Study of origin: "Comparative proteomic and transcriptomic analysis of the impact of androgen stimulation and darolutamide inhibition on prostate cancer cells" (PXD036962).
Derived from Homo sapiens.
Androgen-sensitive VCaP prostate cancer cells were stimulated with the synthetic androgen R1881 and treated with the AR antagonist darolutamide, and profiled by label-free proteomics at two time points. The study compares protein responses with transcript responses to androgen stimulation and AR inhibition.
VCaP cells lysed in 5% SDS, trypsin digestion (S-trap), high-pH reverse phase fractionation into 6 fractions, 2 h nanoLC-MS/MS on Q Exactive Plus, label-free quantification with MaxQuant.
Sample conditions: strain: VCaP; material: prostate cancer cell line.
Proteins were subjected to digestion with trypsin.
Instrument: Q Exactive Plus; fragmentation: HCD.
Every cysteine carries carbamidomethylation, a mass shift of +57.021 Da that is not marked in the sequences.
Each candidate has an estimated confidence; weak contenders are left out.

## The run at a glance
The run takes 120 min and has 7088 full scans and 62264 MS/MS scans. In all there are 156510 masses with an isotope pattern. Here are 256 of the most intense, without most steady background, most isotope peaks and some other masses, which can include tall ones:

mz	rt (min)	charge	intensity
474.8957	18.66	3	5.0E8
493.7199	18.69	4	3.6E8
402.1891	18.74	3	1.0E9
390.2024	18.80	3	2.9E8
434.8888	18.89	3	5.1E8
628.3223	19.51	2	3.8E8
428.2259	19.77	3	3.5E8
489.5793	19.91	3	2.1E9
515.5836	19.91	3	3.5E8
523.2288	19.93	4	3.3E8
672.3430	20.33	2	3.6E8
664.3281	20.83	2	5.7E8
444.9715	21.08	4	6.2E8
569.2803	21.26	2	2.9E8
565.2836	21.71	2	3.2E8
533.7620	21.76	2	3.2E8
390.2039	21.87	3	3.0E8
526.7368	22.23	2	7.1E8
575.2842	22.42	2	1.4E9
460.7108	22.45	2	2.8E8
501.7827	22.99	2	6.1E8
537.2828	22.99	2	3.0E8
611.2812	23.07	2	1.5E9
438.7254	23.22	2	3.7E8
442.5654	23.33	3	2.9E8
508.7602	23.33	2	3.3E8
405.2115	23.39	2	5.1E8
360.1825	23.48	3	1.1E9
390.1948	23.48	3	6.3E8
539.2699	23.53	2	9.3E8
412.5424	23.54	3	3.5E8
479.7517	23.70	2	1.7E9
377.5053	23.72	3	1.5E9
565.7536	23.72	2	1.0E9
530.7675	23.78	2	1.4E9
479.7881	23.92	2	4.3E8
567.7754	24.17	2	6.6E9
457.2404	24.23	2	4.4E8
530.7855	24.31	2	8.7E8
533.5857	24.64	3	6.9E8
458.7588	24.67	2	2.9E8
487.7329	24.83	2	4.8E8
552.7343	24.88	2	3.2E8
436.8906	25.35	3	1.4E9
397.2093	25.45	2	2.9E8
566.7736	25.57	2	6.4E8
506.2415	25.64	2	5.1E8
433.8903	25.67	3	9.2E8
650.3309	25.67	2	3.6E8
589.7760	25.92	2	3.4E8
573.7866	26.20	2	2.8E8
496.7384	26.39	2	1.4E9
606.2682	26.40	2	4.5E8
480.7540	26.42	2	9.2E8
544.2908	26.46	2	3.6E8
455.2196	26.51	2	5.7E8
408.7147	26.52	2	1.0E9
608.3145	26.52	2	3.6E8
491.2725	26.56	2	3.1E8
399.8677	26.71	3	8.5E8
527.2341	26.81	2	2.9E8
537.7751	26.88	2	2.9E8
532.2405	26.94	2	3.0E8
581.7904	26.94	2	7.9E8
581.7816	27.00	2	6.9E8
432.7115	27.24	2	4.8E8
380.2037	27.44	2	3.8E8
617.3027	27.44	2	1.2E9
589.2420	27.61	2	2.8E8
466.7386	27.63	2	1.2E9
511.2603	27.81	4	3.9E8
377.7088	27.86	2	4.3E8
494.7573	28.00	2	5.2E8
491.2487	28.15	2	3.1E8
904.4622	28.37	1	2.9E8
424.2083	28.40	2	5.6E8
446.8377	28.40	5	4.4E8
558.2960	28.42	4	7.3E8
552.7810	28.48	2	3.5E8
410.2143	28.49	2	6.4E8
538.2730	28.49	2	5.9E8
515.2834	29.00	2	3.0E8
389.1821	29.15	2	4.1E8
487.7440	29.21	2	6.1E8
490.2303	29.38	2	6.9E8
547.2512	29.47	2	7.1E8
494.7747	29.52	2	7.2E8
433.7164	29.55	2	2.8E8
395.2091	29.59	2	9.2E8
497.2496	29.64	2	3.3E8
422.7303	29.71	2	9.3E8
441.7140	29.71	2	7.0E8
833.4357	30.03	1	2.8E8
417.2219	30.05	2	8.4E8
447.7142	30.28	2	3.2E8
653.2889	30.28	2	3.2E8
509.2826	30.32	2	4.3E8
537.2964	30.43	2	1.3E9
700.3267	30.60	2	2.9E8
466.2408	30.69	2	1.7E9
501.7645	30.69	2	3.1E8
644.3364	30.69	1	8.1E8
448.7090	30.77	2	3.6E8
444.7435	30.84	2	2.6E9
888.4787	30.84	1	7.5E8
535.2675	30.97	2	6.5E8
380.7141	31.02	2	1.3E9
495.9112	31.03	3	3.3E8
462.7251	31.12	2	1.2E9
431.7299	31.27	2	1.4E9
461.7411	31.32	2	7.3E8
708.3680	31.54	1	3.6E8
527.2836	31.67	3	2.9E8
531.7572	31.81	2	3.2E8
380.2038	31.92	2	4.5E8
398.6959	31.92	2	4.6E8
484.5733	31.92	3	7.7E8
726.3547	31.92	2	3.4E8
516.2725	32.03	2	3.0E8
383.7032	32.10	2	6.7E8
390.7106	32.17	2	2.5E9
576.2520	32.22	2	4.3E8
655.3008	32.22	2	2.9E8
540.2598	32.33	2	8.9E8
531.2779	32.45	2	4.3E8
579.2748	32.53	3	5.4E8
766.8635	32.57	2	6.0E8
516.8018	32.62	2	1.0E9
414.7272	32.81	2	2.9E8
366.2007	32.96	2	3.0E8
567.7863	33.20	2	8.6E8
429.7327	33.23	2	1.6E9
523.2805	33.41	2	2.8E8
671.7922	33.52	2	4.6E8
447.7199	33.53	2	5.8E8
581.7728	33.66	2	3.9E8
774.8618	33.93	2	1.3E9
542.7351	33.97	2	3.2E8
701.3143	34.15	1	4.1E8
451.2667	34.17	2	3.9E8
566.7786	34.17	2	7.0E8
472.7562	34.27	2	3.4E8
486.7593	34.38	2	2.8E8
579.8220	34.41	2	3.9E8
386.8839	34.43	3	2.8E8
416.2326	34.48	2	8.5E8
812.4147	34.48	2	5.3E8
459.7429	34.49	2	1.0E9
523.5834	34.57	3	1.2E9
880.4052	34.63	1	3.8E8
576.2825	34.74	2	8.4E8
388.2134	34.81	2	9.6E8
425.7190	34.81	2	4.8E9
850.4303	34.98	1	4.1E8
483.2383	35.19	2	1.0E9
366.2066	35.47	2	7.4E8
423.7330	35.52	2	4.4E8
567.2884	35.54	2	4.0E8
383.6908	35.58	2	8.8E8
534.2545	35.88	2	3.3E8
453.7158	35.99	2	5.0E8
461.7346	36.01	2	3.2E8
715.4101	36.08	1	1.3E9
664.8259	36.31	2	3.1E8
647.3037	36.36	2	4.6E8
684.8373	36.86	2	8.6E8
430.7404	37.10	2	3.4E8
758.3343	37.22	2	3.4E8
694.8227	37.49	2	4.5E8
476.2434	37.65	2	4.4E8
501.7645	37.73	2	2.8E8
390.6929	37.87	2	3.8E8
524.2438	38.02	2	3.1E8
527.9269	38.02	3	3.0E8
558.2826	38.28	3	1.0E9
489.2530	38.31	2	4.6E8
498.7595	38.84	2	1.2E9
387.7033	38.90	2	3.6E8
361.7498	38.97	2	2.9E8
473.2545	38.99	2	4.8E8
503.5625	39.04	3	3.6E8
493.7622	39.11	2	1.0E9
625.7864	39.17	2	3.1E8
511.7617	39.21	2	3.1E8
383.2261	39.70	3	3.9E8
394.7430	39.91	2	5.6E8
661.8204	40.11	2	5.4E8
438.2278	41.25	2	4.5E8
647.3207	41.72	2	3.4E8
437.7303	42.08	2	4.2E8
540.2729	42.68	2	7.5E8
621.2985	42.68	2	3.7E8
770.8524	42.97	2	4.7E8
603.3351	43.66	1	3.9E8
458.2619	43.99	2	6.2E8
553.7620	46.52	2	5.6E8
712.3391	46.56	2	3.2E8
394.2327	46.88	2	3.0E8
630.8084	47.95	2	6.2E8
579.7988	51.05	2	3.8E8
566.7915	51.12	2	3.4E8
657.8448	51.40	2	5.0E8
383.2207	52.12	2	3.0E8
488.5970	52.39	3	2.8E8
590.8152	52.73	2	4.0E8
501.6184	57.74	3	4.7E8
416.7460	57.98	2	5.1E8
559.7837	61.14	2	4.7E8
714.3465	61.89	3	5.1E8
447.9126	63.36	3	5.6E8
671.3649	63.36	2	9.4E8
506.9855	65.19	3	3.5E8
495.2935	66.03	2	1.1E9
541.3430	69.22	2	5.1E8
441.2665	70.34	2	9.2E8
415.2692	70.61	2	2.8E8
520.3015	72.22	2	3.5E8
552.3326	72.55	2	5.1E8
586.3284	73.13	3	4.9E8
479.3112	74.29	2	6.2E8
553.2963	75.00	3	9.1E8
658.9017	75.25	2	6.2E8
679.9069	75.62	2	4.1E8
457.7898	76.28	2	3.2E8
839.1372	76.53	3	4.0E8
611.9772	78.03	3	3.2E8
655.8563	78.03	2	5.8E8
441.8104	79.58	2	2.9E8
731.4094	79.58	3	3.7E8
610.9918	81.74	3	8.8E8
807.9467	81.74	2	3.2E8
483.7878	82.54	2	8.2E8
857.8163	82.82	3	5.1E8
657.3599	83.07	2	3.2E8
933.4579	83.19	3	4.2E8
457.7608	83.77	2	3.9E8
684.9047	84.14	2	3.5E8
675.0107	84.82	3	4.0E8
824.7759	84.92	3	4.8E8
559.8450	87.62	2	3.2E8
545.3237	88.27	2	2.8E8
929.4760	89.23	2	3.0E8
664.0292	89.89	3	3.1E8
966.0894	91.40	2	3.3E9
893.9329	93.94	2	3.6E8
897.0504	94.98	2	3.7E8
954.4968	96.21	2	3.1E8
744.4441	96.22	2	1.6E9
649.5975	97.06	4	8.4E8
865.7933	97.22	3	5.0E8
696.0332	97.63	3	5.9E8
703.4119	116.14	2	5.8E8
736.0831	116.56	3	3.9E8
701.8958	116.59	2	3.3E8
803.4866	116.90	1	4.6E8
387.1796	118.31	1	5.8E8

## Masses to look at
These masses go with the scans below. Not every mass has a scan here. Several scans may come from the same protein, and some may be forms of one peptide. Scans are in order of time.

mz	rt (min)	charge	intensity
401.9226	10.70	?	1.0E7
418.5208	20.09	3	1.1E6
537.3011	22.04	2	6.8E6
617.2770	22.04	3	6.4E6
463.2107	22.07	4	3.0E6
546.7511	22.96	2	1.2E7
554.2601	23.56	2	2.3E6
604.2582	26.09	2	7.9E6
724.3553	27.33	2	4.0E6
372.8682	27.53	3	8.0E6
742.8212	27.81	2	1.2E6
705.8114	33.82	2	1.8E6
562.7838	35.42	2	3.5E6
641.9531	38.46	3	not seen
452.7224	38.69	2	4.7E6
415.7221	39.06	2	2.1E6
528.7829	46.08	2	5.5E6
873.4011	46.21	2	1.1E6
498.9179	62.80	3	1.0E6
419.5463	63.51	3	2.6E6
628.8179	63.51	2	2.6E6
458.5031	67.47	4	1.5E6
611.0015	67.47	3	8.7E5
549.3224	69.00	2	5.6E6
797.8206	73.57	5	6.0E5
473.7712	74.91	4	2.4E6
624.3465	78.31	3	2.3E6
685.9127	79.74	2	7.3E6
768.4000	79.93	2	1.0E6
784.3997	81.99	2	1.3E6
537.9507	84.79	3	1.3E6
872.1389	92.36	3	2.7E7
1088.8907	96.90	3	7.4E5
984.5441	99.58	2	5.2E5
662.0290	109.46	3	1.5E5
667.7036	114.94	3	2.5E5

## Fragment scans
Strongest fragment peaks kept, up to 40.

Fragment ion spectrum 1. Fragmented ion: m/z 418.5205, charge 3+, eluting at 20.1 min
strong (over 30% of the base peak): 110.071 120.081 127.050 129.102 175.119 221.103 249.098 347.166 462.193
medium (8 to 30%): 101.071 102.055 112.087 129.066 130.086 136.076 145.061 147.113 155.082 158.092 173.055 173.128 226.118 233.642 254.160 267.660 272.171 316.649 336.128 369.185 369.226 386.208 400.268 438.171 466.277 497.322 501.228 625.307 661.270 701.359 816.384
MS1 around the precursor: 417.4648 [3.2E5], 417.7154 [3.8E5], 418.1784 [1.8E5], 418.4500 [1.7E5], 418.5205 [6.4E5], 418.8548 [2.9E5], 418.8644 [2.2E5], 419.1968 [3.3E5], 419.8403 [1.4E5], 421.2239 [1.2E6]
Peak labels: {"175.119": "y1", "347.166": "y3", "462.193": "y4", "816.384": "y8", "173.055": "b2", "438.171": "b4", "158.092": "y1-NH3", "661.270": "b7-H2O", "145.061": "a2", "101.071": "Imm-Q", "110.071": "Imm-H", "112.087": "Imm-R-NH3"}
Best candidate: GDQHPGSIDGDR [strong, 90%]

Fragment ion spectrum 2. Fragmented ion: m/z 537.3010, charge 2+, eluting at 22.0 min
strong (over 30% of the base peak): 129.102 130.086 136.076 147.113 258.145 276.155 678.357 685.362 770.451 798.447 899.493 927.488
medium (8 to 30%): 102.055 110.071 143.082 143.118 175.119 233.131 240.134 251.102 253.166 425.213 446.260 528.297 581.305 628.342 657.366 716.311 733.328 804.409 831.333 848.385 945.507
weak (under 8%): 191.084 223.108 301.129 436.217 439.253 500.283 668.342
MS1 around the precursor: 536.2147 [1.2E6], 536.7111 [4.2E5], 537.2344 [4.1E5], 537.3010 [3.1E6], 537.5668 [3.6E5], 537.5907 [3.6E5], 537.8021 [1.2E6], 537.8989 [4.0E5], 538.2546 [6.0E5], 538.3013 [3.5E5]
Peak labels: {"147.113": "y1", "276.155": "y2", "446.260": "y4", "804.409": "y7", "500.283": "b4", "628.342": "b5", "685.362": "b6", "798.447": "b7", "927.488": "b8", "129.102": "y1-H2O", "130.086": "y1-NH3", "258.145": "y2-H2O", "253.166": "b2-NH3", "668.342": "b6-NH3", "657.366": "a6", "770.451": "a7", "899.493": "a8", "528.297": "precursor-H2O^2", "102.055": "Imm-E"}
Best candidate: LRETQGIEK [very strong, 99%]

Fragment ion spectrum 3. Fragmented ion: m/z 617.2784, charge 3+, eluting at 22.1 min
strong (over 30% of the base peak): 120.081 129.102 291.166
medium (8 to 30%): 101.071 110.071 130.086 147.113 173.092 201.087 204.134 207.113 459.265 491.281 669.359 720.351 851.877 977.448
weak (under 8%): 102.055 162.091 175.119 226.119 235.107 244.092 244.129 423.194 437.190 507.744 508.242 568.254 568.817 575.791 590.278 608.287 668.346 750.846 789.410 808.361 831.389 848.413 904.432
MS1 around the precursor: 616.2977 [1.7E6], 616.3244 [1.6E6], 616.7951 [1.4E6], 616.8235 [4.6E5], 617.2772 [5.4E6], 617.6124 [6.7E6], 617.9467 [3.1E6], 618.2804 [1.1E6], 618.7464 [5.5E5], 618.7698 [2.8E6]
Peak labels: {"147.113": "y1", "204.134": "y2", "291.166": "y3", "491.281": "y5", "720.351": "y7", "848.413": "y8", "977.448": "y9", "750.846": "y13^2", "808.361": "y14^2", "851.877": "y15^2", "568.254": "y15^3", "235.107": "b2", "437.190": "b7^2", "129.102": "y1-H2O", "130.086": "y1-NH3", "831.389": "y8-NH3", "207.113": "a2", "244.129": "int(DK)", "101.071": "Imm-Q", "102.055": "Imm-E", "110.071": "Imm-H", "120.081": "Imm-F"}
Best candidate: FSDKEEHEQNDSISGK [very strong, 99%]

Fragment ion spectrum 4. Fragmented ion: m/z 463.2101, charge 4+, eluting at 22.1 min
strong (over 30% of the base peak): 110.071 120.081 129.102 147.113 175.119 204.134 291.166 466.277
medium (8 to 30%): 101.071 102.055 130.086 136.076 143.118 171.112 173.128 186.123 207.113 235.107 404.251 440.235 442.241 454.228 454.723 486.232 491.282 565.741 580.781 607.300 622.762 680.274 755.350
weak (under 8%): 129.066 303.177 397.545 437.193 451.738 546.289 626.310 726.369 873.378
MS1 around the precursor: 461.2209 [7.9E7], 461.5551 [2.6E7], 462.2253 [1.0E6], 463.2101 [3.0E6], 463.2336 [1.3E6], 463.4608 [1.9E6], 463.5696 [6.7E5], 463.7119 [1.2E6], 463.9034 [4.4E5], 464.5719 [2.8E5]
Same neutral mass as scan 3, in a different charge state and at about the same time. The peaks in common include that scan's b2, b7^2, y1, y2, y3 and y5.
Peak labels: {"147.113": "y1", "204.134": "y2", "291.166": "y3", "404.251": "y4", "491.282": "y5", "235.107": "b2", "873.378": "b7", "437.193": "b7^2", "565.741": "b9^2", "622.762": "b10^2", "680.274": "b11^2", "129.102": "y1-H2O", "130.086": "y1-NH3", "186.123": "y2-H2O", "207.113": "a2", "101.071": "Imm-Q", "102.055": "Imm-E", "110.071": "Imm-H", "120.081": "Imm-F"}
Best candidate: FSDKEEHEQNDSISGK [very strong, 99%]

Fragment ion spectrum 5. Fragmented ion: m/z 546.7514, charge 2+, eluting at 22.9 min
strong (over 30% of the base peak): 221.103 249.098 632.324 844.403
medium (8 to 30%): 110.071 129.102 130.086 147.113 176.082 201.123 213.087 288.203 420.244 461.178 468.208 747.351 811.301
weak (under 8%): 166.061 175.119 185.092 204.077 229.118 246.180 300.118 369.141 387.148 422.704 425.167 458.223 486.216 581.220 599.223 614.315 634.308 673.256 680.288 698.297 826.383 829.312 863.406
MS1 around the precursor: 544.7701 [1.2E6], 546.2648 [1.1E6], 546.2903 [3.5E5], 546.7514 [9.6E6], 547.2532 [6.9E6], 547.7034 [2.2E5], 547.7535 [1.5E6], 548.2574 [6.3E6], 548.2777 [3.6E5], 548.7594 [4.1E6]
Peak labels: {"147.113": "y1", "246.180": "y2", "420.244": "y4", "632.324": "y6", "747.351": "y7", "844.403": "y8", "422.704": "y8^2", "249.098": "b2", "461.178": "b4", "673.256": "b6", "129.102": "y1-H2O", "130.086": "y1-NH3", "614.315": "y6-H2O", "829.312": "b8-H2O", "221.103": "a2", "185.092": "int(PD-CO)", "213.087": "int(PD)", "300.118": "int(PDS)", "387.148": "int(PDSS)", "425.167": "int(PDPD)", "486.216": "int(PDSSV)", "110.071": "Imm-H"}
Best candidate: [Gln->pyro-Glu]-QHPDPDSSVK [very strong, 99%]

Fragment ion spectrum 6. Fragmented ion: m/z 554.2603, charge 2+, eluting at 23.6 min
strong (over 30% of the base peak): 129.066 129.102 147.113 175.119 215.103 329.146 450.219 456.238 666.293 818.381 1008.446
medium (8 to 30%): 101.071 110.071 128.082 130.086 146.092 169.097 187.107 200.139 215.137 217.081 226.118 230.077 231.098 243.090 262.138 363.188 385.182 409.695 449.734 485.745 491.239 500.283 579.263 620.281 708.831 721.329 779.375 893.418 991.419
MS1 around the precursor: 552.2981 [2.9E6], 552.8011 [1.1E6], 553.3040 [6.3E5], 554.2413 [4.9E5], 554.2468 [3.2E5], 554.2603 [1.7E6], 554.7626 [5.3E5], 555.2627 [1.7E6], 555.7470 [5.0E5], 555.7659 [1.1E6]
Peak labels: {"147.113": "y1", "262.138": "y2", "363.188": "y3", "450.219": "y4", "579.263": "y5", "666.293": "y6", "779.375": "y7", "893.418": "y8", "1008.446": "y9", "215.103": "b2", "329.146": "b3", "129.102": "y1-H2O", "130.086": "y1-NH3", "991.419": "y9-NH3", "187.107": "a2", "217.081": "int(SE)", "230.077": "int(DN)"}
Best candidate: VDNISESTDK [very strong, 99%]

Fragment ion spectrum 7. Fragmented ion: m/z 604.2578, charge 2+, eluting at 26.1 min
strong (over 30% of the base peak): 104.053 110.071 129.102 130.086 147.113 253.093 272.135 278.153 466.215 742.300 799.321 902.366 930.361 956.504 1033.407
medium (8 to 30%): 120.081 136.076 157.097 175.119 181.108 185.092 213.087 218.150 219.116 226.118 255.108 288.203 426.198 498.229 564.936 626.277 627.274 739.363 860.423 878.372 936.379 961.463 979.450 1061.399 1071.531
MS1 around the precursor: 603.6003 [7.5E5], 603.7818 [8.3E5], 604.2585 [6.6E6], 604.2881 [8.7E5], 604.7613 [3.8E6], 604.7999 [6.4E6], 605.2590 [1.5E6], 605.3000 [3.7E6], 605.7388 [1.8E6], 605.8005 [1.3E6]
Peak labels: {"147.113": "y1", "278.153": "y2", "466.215": "y4", "936.379": "y8", "272.135": "b2", "498.229": "b4", "627.274": "b5", "742.300": "b6", "799.321": "b7", "930.361": "b8", "1061.399": "b9", "129.102": "y1-H2O", "130.086": "y1-NH3", "255.108": "b2-NH3", "902.366": "a8", "1033.407": "a9", "185.092": "int(DP-CO)", "213.087": "int(DP)", "104.053": "Imm-M"}
Best candidate: RDPEEDGMMK [very strong, 99%]

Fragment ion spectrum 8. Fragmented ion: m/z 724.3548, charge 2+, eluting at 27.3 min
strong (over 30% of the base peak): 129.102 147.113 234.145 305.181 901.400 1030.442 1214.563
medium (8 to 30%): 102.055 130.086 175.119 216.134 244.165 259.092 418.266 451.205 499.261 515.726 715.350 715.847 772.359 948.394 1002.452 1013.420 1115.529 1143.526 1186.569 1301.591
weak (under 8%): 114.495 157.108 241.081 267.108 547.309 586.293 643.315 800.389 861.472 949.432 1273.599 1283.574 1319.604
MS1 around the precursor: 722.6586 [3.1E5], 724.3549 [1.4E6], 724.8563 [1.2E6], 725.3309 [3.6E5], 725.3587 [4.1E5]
Peak labels: {"147.113": "y1", "234.145": "y2", "305.181": "y3", "418.266": "y4", "547.309": "y5", "499.261": "b4", "586.293": "b5", "643.315": "b6", "772.359": "b7", "901.400": "b8", "451.205": "b8^2", "1030.442": "b9", "515.726": "b9^2", "1143.526": "b10", "1214.563": "b11", "1301.591": "b12", "129.102": "y1-H2O", "130.086": "y1-NH3", "216.134": "y2-H2O", "1273.599": "y12-H2O", "1013.420": "b9-NH3", "1283.574": "b12-H2O", "1002.452": "a9", "1115.529": "a10", "1186.569": "a11", "715.350": "precursor-H2O^2", "715.847": "precursor-NH3^2", "241.081": "int(EE-H2O)", "259.092": "int(EE)", "102.055": "Imm-E"}
Best candidate: RNVESGEEELASK [very strong, 99%]

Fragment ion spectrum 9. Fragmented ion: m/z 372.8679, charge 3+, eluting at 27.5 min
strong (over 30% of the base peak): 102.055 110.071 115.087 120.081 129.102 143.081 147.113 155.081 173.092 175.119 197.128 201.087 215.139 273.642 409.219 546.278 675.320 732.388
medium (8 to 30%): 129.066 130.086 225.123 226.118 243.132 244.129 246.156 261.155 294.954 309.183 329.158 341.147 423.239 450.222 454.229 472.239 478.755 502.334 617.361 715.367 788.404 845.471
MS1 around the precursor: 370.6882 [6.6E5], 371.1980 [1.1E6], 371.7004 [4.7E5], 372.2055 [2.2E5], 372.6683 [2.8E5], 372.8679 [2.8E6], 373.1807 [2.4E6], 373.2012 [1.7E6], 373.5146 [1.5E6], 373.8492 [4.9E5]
Peak labels: {"147.113": "y1", "261.155": "y2", "502.334": "y4", "617.361": "y5", "309.183": "y5^2", "732.388": "y6", "845.471": "y7", "423.239": "y7^2", "143.081": "b2", "129.102": "y1-H2O", "130.086": "y1-NH3", "715.367": "y6-NH3", "478.755": "y8-H2O^2", "115.087": "a2", "244.129": "a3", "472.239": "int(IDDK)", "102.055": "Imm-E"}
Best candidate: AAEIDDKLNK [very strong, 99%]
Probable second peptide in the scan: AEEIEHYAR [z=3] - y1 175.119, b2 201.087, y2 246.156, y3 409.219, y4 546.278, y5 675.320, y6 788.404

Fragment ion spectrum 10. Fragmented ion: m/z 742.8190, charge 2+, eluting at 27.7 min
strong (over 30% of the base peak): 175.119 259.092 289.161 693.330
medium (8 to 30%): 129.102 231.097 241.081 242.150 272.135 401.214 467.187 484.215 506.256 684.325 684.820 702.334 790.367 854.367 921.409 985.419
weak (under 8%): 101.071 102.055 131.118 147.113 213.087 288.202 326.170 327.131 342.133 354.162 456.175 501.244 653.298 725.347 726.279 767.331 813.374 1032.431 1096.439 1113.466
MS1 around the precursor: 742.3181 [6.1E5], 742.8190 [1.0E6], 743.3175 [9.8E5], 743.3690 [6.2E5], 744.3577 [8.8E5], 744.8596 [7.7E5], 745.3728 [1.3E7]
Peak labels: {"147.113": "y1", "506.256": "y5", "653.298": "y6", "767.331": "y7", "854.367": "y8", "1113.466": "y10", "259.092": "b2", "129.102": "y1-H2O", "790.367": "y8-CH4SO", "921.409": "y9-CH4SO", "1096.439": "y10-NH3", "241.081": "b2-H2O", "354.162": "b3-H2O", "102.055": "a1", "231.097": "a2", "101.071": "Imm-Q"}
Best candidate: EEIQMSNM[Oxidation]GSNTK [very strong, 99%]

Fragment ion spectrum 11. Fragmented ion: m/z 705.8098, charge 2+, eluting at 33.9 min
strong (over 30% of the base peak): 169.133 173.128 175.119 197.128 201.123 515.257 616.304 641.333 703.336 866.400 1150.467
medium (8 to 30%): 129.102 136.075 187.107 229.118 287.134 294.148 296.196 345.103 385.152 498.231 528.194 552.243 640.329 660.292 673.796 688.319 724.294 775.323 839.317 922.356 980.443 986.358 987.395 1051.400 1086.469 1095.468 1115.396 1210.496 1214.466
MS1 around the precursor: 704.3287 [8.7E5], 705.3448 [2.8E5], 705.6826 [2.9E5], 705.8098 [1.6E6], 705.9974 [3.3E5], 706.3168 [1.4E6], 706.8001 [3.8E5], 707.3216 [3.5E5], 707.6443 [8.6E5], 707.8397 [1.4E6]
Peak labels: {"175.119": "y1", "515.257": "y4", "616.304": "y5", "703.336": "y6", "866.400": "y7", "980.443": "y8", "1095.468": "y9", "1210.496": "y10", "201.123": "b2", "287.134": "y2-NH3", "498.231": "y4-NH3", "528.194": "b5-NH3", "173.128": "a2", "229.118": "int(LD)", "345.103": "int(DN[Deamidated]N)", "136.075": "Imm-Y"}
Best candidate: SLDN[Deamidated]NYSTPNER [very strong, 98%]

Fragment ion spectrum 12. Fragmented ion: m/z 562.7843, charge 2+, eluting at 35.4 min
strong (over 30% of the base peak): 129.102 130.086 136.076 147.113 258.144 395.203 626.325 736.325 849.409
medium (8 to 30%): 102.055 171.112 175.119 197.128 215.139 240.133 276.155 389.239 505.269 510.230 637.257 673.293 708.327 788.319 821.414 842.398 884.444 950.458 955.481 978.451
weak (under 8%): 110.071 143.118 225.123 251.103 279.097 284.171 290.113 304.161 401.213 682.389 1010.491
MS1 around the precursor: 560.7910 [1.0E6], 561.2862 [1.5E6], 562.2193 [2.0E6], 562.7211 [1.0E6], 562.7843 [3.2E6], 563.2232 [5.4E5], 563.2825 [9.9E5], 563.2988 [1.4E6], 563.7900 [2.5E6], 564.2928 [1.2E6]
Peak labels: {"147.113": "y1", "276.155": "y2", "389.239": "y3", "505.269": "y8^2", "637.257": "b5", "736.325": "b6", "849.409": "b7", "978.451": "b8", "129.102": "y1-H2O", "130.086": "y1-NH3", "258.144": "y2-H2O", "708.327": "a6", "821.414": "a7", "950.458": "a8", "251.103": "int(YS)", "279.097": "int(DY)", "102.055": "Imm-E", "136.076": "Imm-Y"}
Best candidate: DRDYSVLEK [very strong, 99%]
Probable second peptide in the scan: DGYDYDGYR [z=2] - y1 175.119, y3 395.203, y4 510.230, y5 673.293, y6 788.319

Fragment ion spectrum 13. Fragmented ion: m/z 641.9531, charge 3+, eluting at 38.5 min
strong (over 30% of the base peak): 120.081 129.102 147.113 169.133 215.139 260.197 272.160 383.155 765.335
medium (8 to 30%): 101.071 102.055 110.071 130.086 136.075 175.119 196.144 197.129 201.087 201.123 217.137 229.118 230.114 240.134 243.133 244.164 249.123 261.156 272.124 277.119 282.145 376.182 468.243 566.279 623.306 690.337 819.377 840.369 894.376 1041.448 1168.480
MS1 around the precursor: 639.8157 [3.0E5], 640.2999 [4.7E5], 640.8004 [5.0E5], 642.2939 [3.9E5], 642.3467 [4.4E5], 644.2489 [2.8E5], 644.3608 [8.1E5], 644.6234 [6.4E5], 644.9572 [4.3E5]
Peak labels: {"147.113": "y1", "690.337": "y5", "819.377": "y6", "840.369": "y13^2", "129.102": "y1-H2O", "130.086": "y1-NH3", "217.137": "a2", "101.071": "Imm-Q", "102.055": "Imm-E"}
Best candidate: LMEQDTCNLEEEERK [strong, 90%]

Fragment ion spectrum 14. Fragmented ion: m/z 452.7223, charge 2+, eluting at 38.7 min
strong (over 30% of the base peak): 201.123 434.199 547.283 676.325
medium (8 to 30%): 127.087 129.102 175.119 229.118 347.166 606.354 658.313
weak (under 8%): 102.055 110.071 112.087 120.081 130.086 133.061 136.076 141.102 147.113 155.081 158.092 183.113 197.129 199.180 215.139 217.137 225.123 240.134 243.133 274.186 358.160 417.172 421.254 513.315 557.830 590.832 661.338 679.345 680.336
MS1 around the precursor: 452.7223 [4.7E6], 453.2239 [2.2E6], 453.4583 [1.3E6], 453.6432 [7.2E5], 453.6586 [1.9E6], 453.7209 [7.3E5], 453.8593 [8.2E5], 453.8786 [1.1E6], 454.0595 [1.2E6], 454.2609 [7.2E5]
Peak labels: {"175.119": "y1", "347.166": "y3", "434.199": "y4", "547.283": "y5", "676.325": "y6", "229.118": "b2", "358.160": "b3", "158.092": "y1-NH3", "417.172": "y4-NH3", "658.313": "y6-H2O", "201.123": "a2", "215.139": "int(LE-CO)", "225.123": "int(LE-H2O)", "243.133": "int(LE)", "102.055": "Imm-E", "112.087": "Imm-R-NH3"}
Best candidate: DLELSGDR [very strong, 99%]

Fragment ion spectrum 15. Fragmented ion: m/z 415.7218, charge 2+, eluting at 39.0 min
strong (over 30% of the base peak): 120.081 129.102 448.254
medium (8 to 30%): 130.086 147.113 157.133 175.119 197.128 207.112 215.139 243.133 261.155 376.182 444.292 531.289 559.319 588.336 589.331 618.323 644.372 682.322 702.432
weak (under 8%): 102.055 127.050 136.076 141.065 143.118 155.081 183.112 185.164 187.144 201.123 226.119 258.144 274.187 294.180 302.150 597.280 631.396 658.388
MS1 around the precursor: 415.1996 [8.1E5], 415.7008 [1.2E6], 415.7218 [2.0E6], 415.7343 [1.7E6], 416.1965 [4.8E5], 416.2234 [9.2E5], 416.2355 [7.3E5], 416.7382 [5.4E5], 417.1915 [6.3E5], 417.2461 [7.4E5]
Peak labels: {"175.119": "y1", "274.187": "y2", "444.292": "y4", "559.319": "y5", "658.388": "y6"}
Best candidate: GDVDGLVR [very strong, 99%]

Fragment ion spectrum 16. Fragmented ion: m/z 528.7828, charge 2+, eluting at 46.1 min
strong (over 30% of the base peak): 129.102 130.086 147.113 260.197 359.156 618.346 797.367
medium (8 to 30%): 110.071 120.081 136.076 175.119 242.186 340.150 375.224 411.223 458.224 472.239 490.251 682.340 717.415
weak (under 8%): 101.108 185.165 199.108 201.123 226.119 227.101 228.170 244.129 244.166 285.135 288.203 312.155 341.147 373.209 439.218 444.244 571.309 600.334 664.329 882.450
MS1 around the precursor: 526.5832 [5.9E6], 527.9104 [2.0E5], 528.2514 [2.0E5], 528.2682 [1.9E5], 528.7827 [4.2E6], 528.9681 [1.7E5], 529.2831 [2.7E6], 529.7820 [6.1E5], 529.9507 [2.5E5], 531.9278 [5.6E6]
Peak labels: {"147.113": "y1", "260.197": "y2", "375.224": "y3", "490.251": "y4", "618.346": "y5", "717.415": "y6", "340.150": "b3", "439.218": "b4", "682.340": "b6", "797.367": "b7", "129.102": "y1-H2O", "130.086": "y1-NH3", "242.186": "y2-H2O", "472.239": "y4-H2O", "600.334": "y5-H2O", "664.329": "b6-H2O", "312.155": "a3", "411.223": "a4", "228.170": "int(VK)", "244.129": "int(KD)", "359.156": "int(KDD)", "458.224": "int(VKDD)", "101.108": "Imm-K"}
Best candidate: [Gln->pyro-Glu]-QDLVKDDIK [very strong, 99%]

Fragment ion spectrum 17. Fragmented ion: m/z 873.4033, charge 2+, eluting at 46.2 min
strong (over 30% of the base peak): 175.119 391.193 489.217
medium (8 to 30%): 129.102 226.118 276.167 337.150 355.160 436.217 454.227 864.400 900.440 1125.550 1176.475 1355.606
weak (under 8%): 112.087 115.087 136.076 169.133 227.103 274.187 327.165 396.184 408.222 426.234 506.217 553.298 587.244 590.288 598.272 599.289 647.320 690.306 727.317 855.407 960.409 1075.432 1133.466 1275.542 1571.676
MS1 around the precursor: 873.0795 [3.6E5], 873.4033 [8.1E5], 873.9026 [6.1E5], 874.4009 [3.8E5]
Peak labels: {"175.119": "y1", "391.193": "y3", "506.217": "y4", "489.217": "y8^2", "355.160": "b4", "454.227": "b5", "553.298": "b6", "1355.606": "b13", "1571.676": "b15", "960.409": "y8-NH3", "1075.432": "y9-NH3", "1176.475": "y10-NH3", "1275.542": "y11-NH3", "337.150": "b4-H2O", "436.217": "b5-H2O", "327.165": "a4", "426.234": "a5", "864.400": "precursor-H2O^2", "112.087": "Imm-R-NH3"}
Best candidate: LN[Ammonia-loss]GSVVTDGEREDSER [very weak, 35%]; or something else [moderate, 65%]

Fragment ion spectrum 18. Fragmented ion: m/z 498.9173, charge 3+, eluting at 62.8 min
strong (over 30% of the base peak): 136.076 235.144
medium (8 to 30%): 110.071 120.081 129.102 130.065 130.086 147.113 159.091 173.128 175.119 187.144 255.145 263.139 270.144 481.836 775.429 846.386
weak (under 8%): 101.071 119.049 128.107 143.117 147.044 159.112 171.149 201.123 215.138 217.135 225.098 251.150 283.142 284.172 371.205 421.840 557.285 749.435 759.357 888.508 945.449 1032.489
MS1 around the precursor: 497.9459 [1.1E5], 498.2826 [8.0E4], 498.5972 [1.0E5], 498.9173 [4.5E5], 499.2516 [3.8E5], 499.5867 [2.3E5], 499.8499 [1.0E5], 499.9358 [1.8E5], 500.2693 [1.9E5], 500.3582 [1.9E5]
Peak labels: {"147.113": "y1", "284.172": "y2", "371.205": "y3", "557.285": "y4", "759.357": "y5", "846.386": "y6", "945.449": "y7", "1032.489": "y8", "263.139": "b2", "129.102": "y1-H2O", "130.086": "y1-NH3", "270.144": "y4-H2O^2", "235.144": "a2", "173.128": "int(VT-CO)", "201.123": "int(VT)", "225.098": "int(SH)", "110.071": "Imm-H", "136.076": "Imm-Y", "159.091": "Imm-W"}
Best candidate: YVVTSVSW[Oxidation]WSHK [moderate, 70%]; or something else [very weak, 30%]

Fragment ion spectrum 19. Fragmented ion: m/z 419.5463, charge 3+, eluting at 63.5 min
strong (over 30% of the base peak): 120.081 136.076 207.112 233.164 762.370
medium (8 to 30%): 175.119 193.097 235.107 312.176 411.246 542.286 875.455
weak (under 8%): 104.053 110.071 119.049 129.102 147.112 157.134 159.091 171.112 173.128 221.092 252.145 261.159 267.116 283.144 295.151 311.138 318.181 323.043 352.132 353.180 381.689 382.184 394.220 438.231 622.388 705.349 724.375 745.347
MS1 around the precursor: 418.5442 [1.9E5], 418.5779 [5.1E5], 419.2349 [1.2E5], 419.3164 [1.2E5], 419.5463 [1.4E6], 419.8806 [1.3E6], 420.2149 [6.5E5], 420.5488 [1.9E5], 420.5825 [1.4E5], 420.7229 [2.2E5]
Peak labels: {"175.119": "y1", "312.176": "y2", "411.246": "y3", "542.286": "y4", "705.349": "y5", "353.180": "y5^2", "762.370": "y6", "381.689": "y6^2", "875.455": "y7", "438.231": "y7^2", "235.107": "b2", "295.151": "y2-NH3", "394.220": "y3-NH3", "745.347": "y6-NH3", "207.112": "a2", "171.112": "int(LG)", "193.097": "int(GY-CO)", "221.092": "int(GY)", "233.164": "int(FL-CO)", "261.159": "int(FL)", "283.144": "int(YF-CO)", "311.138": "int(YF)", "318.181": "int(FLG)", "352.132": "int(GYM)", "104.053": "Imm-M", "110.071": "Imm-H", "120.081": "Imm-F", "136.076": "Imm-Y"}
Best candidate: AYFLGYMVHR [very strong, 99%]

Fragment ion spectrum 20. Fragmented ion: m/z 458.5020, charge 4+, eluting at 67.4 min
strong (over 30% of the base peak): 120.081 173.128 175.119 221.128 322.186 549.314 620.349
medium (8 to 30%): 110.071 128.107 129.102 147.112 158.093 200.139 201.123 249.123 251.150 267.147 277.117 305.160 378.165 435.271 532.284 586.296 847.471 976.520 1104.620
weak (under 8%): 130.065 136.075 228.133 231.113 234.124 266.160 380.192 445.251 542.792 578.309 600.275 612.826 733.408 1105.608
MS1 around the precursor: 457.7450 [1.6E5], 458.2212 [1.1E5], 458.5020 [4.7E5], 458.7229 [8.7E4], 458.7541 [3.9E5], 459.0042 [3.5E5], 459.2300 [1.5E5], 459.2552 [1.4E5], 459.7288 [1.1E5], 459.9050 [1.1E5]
Peak labels: {"175.119": "y1", "322.186": "y2", "435.271": "y3", "549.314": "y4", "620.349": "y5", "847.471": "y7", "976.520": "y8", "1104.620": "y9", "201.123": "b2", "158.093": "y1-NH3", "305.160": "y2-NH3", "532.284": "y4-NH3", "612.826": "y10-NH3^2", "173.128": "a2", "200.139": "int(NL-CO)", "221.128": "int(TF-CO)", "228.133": "int(NL)", "231.113": "int(TF-H2O)", "249.123": "int(TF)", "251.150": "int(IH)", "266.160": "int(HK)", "277.117": "int(FE)", "378.165": "int(TFE)", "380.192": "int(EIH)", "110.071": "Imm-H", "120.081": "Imm-F"}
Best candidate: VTFEIHKENLANIFR [very strong, 99%]

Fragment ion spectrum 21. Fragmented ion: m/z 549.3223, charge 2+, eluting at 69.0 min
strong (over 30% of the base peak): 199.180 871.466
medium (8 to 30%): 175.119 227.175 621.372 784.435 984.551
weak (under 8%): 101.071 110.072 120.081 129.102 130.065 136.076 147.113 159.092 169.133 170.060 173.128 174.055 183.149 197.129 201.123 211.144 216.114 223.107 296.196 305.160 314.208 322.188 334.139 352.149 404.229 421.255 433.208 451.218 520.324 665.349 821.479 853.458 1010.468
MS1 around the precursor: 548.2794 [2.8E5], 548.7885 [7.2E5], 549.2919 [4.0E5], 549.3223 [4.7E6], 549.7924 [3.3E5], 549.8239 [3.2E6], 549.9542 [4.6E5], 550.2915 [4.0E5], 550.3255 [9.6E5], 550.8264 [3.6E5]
Peak labels: {"175.119": "y1", "322.188": "y2", "421.255": "y3", "520.324": "y4", "621.372": "y5", "784.435": "y6", "871.466": "y7", "984.551": "y8", "227.175": "b2", "314.208": "b3", "305.160": "y2-NH3", "404.229": "y3-NH3", "853.458": "y7-H2O", "296.196": "b3-H2O", "199.180": "a2", "173.128": "int(IS-CO)", "201.123": "int(IS)", "334.139": "int(SYT-H2O)", "352.149": "int(SYT)", "451.218": "int(SYTV)", "120.081": "Imm-F", "136.076": "Imm-Y"}
Best candidate: IISYTVVFR [very strong, 99%]

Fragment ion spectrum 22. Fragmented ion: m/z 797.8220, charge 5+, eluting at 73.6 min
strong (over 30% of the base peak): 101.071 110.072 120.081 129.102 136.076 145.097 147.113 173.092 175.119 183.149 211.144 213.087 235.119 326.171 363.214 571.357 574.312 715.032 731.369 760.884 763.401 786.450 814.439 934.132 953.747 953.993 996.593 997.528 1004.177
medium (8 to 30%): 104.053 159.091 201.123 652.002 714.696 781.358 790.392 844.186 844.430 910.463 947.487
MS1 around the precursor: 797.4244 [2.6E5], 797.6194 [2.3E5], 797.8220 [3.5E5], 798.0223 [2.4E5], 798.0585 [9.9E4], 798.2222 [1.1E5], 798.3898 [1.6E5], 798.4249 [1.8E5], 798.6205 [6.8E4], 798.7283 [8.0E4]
Peak labels: {"175.119": "y1", "571.357": "y5", "814.439": "y7", "574.312": "y10^2", "652.002": "y17^3", "934.132": "y25^3", "1004.177": "y27^3", "173.092": "b2", "731.369": "y13-NH3^2", "145.097": "a2", "183.149": "int(LP-CO)", "201.123": "int(LS)", "211.144": "int(LP)", "213.087": "int(PD)", "235.119": "int(PH)", "326.171": "int(PDL)", "363.214": "int(PHK)", "101.071": "Imm-Q", "104.053": "Imm-M", "110.072": "Imm-H", "120.081": "Imm-F", "136.076": "Imm-Y"}
Best candidate: TAPDLLPHKPLPASAYIEDGRFDLSMPHVQDPSLVR at M+2 [weak, 60%]; or something else [weak, 40%]

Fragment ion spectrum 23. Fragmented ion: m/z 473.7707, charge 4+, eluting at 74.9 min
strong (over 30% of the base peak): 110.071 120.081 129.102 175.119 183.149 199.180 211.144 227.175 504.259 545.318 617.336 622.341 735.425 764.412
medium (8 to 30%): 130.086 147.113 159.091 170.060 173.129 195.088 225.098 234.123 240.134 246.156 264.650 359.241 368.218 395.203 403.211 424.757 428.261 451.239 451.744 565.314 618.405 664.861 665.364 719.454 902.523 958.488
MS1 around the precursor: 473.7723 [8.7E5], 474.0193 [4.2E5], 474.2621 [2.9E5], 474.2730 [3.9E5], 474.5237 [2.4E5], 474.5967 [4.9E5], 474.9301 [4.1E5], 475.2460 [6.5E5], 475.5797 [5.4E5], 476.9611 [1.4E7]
Peak labels: {"175.119": "y1", "403.211": "y3", "504.259": "y4", "764.412": "y6", "451.239": "y7^2", "958.488": "y8", "664.861": "y12^2", "227.175": "b2", "199.180": "a2", "195.088": "int(HG)", "225.098": "int(SH)", "395.203": "int(ISHG)", "110.071": "Imm-H", "120.081": "Imm-F", "451.744": "y7^2 iso1", "665.364": "y12^2 iso1"}
Best candidate: LLISHGLSLGHFLTPMR [very strong, 99%]

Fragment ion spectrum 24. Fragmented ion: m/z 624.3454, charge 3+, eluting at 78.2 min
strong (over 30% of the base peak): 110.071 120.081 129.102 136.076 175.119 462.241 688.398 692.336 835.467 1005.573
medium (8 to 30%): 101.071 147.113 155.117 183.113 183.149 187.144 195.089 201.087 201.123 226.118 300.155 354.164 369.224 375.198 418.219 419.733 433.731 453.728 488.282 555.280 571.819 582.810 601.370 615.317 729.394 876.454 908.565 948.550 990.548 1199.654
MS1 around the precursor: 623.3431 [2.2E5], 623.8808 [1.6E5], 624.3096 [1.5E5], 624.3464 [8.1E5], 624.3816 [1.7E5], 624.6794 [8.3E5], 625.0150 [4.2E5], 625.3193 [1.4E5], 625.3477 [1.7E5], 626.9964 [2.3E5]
Peak labels: {"175.119": "y1", "375.198": "y3", "488.282": "y4", "601.370": "y5", "688.398": "y6", "835.467": "y7", "948.550": "y8", "1005.573": "y9", "571.819": "y10^2", "1199.654": "y11", "729.394": "b7", "433.731": "b8^2", "462.241": "b9^2", "183.113": "b2-NH3", "453.728": "b9-NH3^2", "195.089": "int(GH)", "201.087": "int(AE)", "201.123": "int(SL)", "300.155": "int(AEV)", "110.071": "Imm-H", "120.081": "Imm-F"}
Best candidate: KAEVMLGHGLFSLLAER [very strong, 99%]

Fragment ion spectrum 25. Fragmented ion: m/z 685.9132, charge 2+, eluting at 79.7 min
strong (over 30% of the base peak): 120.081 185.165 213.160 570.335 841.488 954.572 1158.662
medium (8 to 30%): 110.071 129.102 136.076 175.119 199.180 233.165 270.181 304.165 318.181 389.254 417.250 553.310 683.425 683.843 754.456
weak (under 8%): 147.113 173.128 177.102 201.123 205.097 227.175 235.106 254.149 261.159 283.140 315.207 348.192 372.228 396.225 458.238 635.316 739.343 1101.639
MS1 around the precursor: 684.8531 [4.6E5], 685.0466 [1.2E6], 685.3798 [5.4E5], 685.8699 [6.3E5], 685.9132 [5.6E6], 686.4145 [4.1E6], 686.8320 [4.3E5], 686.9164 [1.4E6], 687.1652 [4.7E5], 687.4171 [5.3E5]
Peak labels: {"175.119": "y1", "570.335": "y5", "683.425": "y6", "754.456": "y7", "841.488": "y8", "954.572": "y9", "1101.639": "y10", "1158.662": "y11", "213.160": "b2", "270.181": "b3", "417.250": "b4", "553.310": "y5-NH3", "185.165": "a2", "389.254": "a4", "173.128": "int(IS-CO)", "177.102": "int(GF-CO)", "201.123": "int(IS)", "205.097": "int(GF)", "233.165": "int(FI-CO)", "261.159": "int(FI)", "283.140": "int(PAN)", "304.165": "int(VGF)", "318.181": "int(GFI)", "348.192": "int(FIS)", "396.225": "int(IPAN)", "120.081": "Imm-F"}
Best candidate: LVGFISAIPANIR [very strong, 99%]

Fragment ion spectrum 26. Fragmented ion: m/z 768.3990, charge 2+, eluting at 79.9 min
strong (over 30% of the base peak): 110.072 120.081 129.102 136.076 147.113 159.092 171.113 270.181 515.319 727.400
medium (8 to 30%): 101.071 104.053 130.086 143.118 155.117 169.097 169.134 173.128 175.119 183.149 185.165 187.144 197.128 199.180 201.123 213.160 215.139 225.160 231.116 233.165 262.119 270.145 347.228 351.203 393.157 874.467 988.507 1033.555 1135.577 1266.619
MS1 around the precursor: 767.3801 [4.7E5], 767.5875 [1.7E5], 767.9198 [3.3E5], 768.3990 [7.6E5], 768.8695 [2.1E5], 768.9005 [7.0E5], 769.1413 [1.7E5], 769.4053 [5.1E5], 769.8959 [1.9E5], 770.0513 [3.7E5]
Peak labels: {"147.113": "y1", "347.228": "y3", "515.319": "y5", "727.400": "y7", "874.467": "y8", "988.507": "y9", "1135.577": "y10", "1266.619": "y11", "171.113": "b2", "270.181": "b3", "129.102": "y1-H2O", "130.086": "y1-NH3", "143.118": "a2", "169.097": "int(PA)", "173.128": "int(TV-CO)", "201.123": "int(TV)", "231.116": "int(VM)", "262.119": "int(FN)", "270.145": "int(PAT)", "393.157": "int(MFN)", "104.053": "Imm-M", "120.081": "Imm-F"}
Best candidate: VAVMFNFPDPATVK [very strong, 99%]

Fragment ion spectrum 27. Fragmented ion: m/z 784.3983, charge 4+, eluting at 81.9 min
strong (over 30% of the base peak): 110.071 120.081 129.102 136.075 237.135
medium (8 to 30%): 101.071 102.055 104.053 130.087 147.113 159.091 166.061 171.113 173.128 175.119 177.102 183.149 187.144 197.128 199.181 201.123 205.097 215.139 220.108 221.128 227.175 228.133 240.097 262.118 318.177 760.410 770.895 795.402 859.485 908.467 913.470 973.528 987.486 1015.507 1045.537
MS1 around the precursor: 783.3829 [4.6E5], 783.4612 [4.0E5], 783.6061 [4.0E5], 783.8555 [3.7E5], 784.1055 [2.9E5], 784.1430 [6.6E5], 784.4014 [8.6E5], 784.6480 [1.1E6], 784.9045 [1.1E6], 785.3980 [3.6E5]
Peak labels: no assignments
Best candidate: none found

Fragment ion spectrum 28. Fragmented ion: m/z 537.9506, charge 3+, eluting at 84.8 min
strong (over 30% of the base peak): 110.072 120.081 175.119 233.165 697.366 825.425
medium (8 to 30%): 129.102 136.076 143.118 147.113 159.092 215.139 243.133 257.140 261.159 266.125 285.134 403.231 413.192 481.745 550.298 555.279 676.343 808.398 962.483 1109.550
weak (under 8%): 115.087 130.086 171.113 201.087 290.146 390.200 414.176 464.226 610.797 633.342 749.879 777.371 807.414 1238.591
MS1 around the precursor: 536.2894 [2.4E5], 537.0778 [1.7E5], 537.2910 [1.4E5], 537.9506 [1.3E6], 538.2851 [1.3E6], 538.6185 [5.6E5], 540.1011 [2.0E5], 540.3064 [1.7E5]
Peak labels: {"175.119": "y1", "290.146": "y2", "403.231": "y3", "550.298": "y4", "697.366": "y5", "825.425": "y6", "962.483": "y7", "481.745": "y7^2", "1109.550": "y8", "555.279": "y8^2", "1238.591": "y9", "676.343": "y10^2", "749.879": "y11^2", "261.159": "b2", "807.414": "y6-H2O", "808.398": "y6-NH3", "610.797": "y9-H2O^2", "233.165": "a2", "215.139": "int(LE-CO)", "243.133": "int(LE)", "257.140": "int(FH-CO)", "266.125": "int(HQ)", "285.134": "int(FH)", "390.200": "int(FLE)", "413.192": "int(FHQ)", "414.176": "int(EFH)", "110.072": "Imm-H", "120.081": "Imm-F"}
Best candidate: IFLEFHQFFLDR [very strong, 99%]

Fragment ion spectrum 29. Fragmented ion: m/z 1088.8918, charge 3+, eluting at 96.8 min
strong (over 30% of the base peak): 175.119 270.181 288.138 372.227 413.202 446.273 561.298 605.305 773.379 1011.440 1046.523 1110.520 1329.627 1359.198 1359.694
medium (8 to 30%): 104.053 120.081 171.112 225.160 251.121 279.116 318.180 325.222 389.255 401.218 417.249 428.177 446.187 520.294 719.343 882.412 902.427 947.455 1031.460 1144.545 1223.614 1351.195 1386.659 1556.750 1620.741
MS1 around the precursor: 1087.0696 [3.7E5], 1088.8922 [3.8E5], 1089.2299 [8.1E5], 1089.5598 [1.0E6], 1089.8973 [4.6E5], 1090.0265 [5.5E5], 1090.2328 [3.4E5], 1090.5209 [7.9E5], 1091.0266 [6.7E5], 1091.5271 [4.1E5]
Peak labels: {"175.119": "y1", "446.273": "y4", "561.298": "y5", "773.379": "y7", "902.427": "y8", "1031.460": "y9", "1144.545": "y10", "1329.627": "y12", "1359.198": "y25^2", "171.112": "b2", "270.181": "b3", "401.218": "b4", "251.121": "int(MF-CO)", "279.116": "int(MF)", "288.138": "int(GVM)", "413.202": "int(PSLD)", "104.053": "Imm-M", "120.081": "Imm-F", "1359.694": "y25^2 iso1"}
Best candidate: LGVMFPSLDTLVLANNHLNAIEEPDDSLAR [strong, 90%]

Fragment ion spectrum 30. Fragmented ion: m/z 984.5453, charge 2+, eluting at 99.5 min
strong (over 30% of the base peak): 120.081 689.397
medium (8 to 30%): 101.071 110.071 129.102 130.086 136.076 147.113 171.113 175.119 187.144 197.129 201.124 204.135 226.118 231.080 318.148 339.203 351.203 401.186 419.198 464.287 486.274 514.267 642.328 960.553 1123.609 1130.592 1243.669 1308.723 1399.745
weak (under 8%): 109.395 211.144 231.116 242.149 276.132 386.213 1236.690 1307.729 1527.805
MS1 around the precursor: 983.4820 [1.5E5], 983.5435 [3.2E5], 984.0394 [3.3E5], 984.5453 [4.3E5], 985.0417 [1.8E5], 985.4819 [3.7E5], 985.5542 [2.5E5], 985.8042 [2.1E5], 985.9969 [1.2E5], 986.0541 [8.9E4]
Peak labels: {"147.113": "y1", "204.135": "y2", "351.203": "y3", "464.287": "y4", "689.397": "y6", "960.553": "y9", "1123.609": "y10", "1236.690": "y11", "1307.729": "y12", "171.113": "b2", "318.148": "b3", "419.198": "b4", "129.102": "y1-H2O", "130.086": "y1-NH3", "401.186": "b4-H2O", "514.267": "b5-H2O", "642.328": "b6-H2O", "211.144": "int(IP)", "226.118": "int(PQ)", "242.149": "int(LQ)", "339.203": "int(IPQ)", "486.274": "int(PQIF)", "101.071": "Imm-Q", "120.081": "Imm-F", "136.076": "Imm-Y", "1308.723": "y12 iso1"}
Best candidate: GLM[Oxidation]TLQALYGTIPQIFGK at M+1 [very strong, 99%]

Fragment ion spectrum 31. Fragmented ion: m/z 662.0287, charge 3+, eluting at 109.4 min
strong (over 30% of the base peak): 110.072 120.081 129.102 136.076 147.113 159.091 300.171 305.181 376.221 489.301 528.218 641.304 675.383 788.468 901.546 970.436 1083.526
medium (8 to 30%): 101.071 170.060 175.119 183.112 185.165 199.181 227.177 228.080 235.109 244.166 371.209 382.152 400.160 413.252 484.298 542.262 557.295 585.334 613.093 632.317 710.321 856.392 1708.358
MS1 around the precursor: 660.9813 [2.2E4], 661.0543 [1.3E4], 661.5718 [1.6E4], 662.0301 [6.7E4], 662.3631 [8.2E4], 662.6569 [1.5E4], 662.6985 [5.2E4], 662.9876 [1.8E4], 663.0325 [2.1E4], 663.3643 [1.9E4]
Peak labels: {"147.113": "y1", "305.181": "y3", "376.221": "y4", "489.301": "y5", "675.383": "y6", "788.468": "y7", "901.546": "y8", "400.160": "b3", "528.218": "b4", "641.304": "b5", "856.392": "b7", "970.436": "b8", "1083.526": "b9", "542.262": "b9^2", "129.102": "y1-H2O", "382.152": "b3-H2O", "710.321": "b6-H2O", "235.109": "a2", "199.181": "int(LL-CO)", "227.177": "int(LL)", "300.171": "int(LW)", "371.209": "int(WLA)", "413.252": "int(LLW)", "101.071": "Imm-Q", "110.072": "Imm-H", "120.081": "Imm-F", "159.091": "Imm-W"}
Best candidate: DFHQLSQNLLLWLASAK [very strong, 99%]

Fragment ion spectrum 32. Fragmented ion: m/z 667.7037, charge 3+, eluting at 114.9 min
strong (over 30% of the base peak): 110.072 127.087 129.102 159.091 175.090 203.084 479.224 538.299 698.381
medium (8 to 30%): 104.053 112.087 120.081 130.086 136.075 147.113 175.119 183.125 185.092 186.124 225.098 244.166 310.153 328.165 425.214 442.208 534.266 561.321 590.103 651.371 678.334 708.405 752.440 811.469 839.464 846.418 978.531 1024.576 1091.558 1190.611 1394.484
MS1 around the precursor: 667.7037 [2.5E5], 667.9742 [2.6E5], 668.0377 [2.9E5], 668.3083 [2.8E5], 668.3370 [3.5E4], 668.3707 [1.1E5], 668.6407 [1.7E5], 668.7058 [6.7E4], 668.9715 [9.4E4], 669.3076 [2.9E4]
Peak labels: {"147.113": "y1", "561.321": "y5", "698.381": "y6", "811.469": "y7", "1024.576": "y9", "328.165": "b2", "442.208": "b3", "678.334": "b5", "1091.558": "b9", "129.102": "y1-H2O", "130.086": "y1-NH3", "310.153": "b2-H2O", "846.418": "b7-H2O", "110.072": "Imm-H", "159.091": "Imm-W"}
Best candidate: [Formyl]-IWNVHSVLNVLHSLVDK [strong, 85%]; or something else [very weak, 15%]

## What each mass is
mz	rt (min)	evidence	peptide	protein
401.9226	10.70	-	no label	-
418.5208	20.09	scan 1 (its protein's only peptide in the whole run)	GDQHPGSIDGDR	TNK1 (rests on one peptide)
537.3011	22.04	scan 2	LRETQGIEK	CTNND1
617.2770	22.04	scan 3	FSDKEEHEQNDSISGK	PHF3
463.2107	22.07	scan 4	FSDKEEHEQNDSISGK	PHF3
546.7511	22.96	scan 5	[Gln->pyro-Glu]-QHPDPDSSVK	LRBA
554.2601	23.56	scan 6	VDNISESTDK	PHF3
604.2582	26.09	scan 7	RDPEEDGMMK	STAG2
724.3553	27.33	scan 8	RNVESGEEELASK	PGAM5
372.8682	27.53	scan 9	AAEIDDKLNK	SYNE2
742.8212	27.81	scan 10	EEIQMSNM[Oxidation]GSNTK	CTNND1
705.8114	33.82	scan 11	SLDN[Deamidated]NYSTPNER	CTNND1
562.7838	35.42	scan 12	DRDYSVLEK	RBBP6
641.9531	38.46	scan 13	LMEQDTCNLEEEERK	SMC5
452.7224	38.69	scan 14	DLELSGDR	HERPUD1
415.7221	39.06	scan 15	GDVDGLVR	SYNE2
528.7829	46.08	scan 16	[Gln->pyro-Glu]-QDLVKDDIK	PDHX
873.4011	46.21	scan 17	LN[Ammonia-loss]GSVVTDGEREDSER (only a guess)	TBCEL, if the peptide is right
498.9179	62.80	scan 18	YVVTSVSW[Oxidation]WSHK (uncertain)	EIF3B, if the peptide is right
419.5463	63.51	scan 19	AYFLGYMVHR	POLR2B
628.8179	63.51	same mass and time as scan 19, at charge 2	AYFLGYMVHR	POLR2B
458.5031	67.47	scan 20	VTFEIHKENLANIFR	LRBA
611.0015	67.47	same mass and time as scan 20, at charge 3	VTFEIHKENLANIFR	LRBA
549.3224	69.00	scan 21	IISYTVVFR	PTPRF
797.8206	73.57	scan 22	TAPDLLPHKPLPASAYIEDGRFDLSMPHVQDPSLVR at M+2 (uncertain)	PTPRF, if the peptide is right
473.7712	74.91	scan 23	LLISHGLSLGHFLTPMR	TRPM4
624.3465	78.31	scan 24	KAEVMLGHGLFSLLAER	LRBA
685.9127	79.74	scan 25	LVGFISAIPANIR	NMT2
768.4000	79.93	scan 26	VAVMFNFPDPATVK	LRBA
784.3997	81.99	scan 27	no label	-
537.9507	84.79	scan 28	IFLEFHQFFLDR	ARHGEF12
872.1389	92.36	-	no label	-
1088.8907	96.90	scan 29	LGVMFPSLDTLVLANNHLNAIEEPDDSLAR	TBCEL
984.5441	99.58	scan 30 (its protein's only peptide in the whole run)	GLM[Oxidation]TLQALYGTIPQIFGK at M+1	VPS33A (rests on one peptide)
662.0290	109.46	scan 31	DFHQLSQNLLLWLASAK	SYNE2
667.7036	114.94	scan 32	[Formyl]-IWNVHSVLNVLHSLVDK	EIF3L

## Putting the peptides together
- Scans 2, 10 and 11: 3 peptides of Catenin delta-1 (CTNND1, O60716). These scans cover residues 796-804 and 886-910 of its 968 residues.
- Scans 3, 4 and 6: 2 peptides of PHD finger protein 3 (PHF3, Q92576). These scans cover residues 288-303 and 1527-1536 of its 2039 residues.
- Scans 5, 20, 24 and 26: 4 peptides of Lipopolysaccharide-responsive and beige-like anchor protein (LRBA, P50851). These scans cover residues 755-771, 803-812, 923-937 and 2161-2174 of its 2863 residues.
- Scans 9, 15 and 31: 3 peptides of Nesprin-2 (SYNE2, Q8WXH0). These scans cover residues 5693-5700, 5989-5998 and 6665-6681 of its 6885 residues.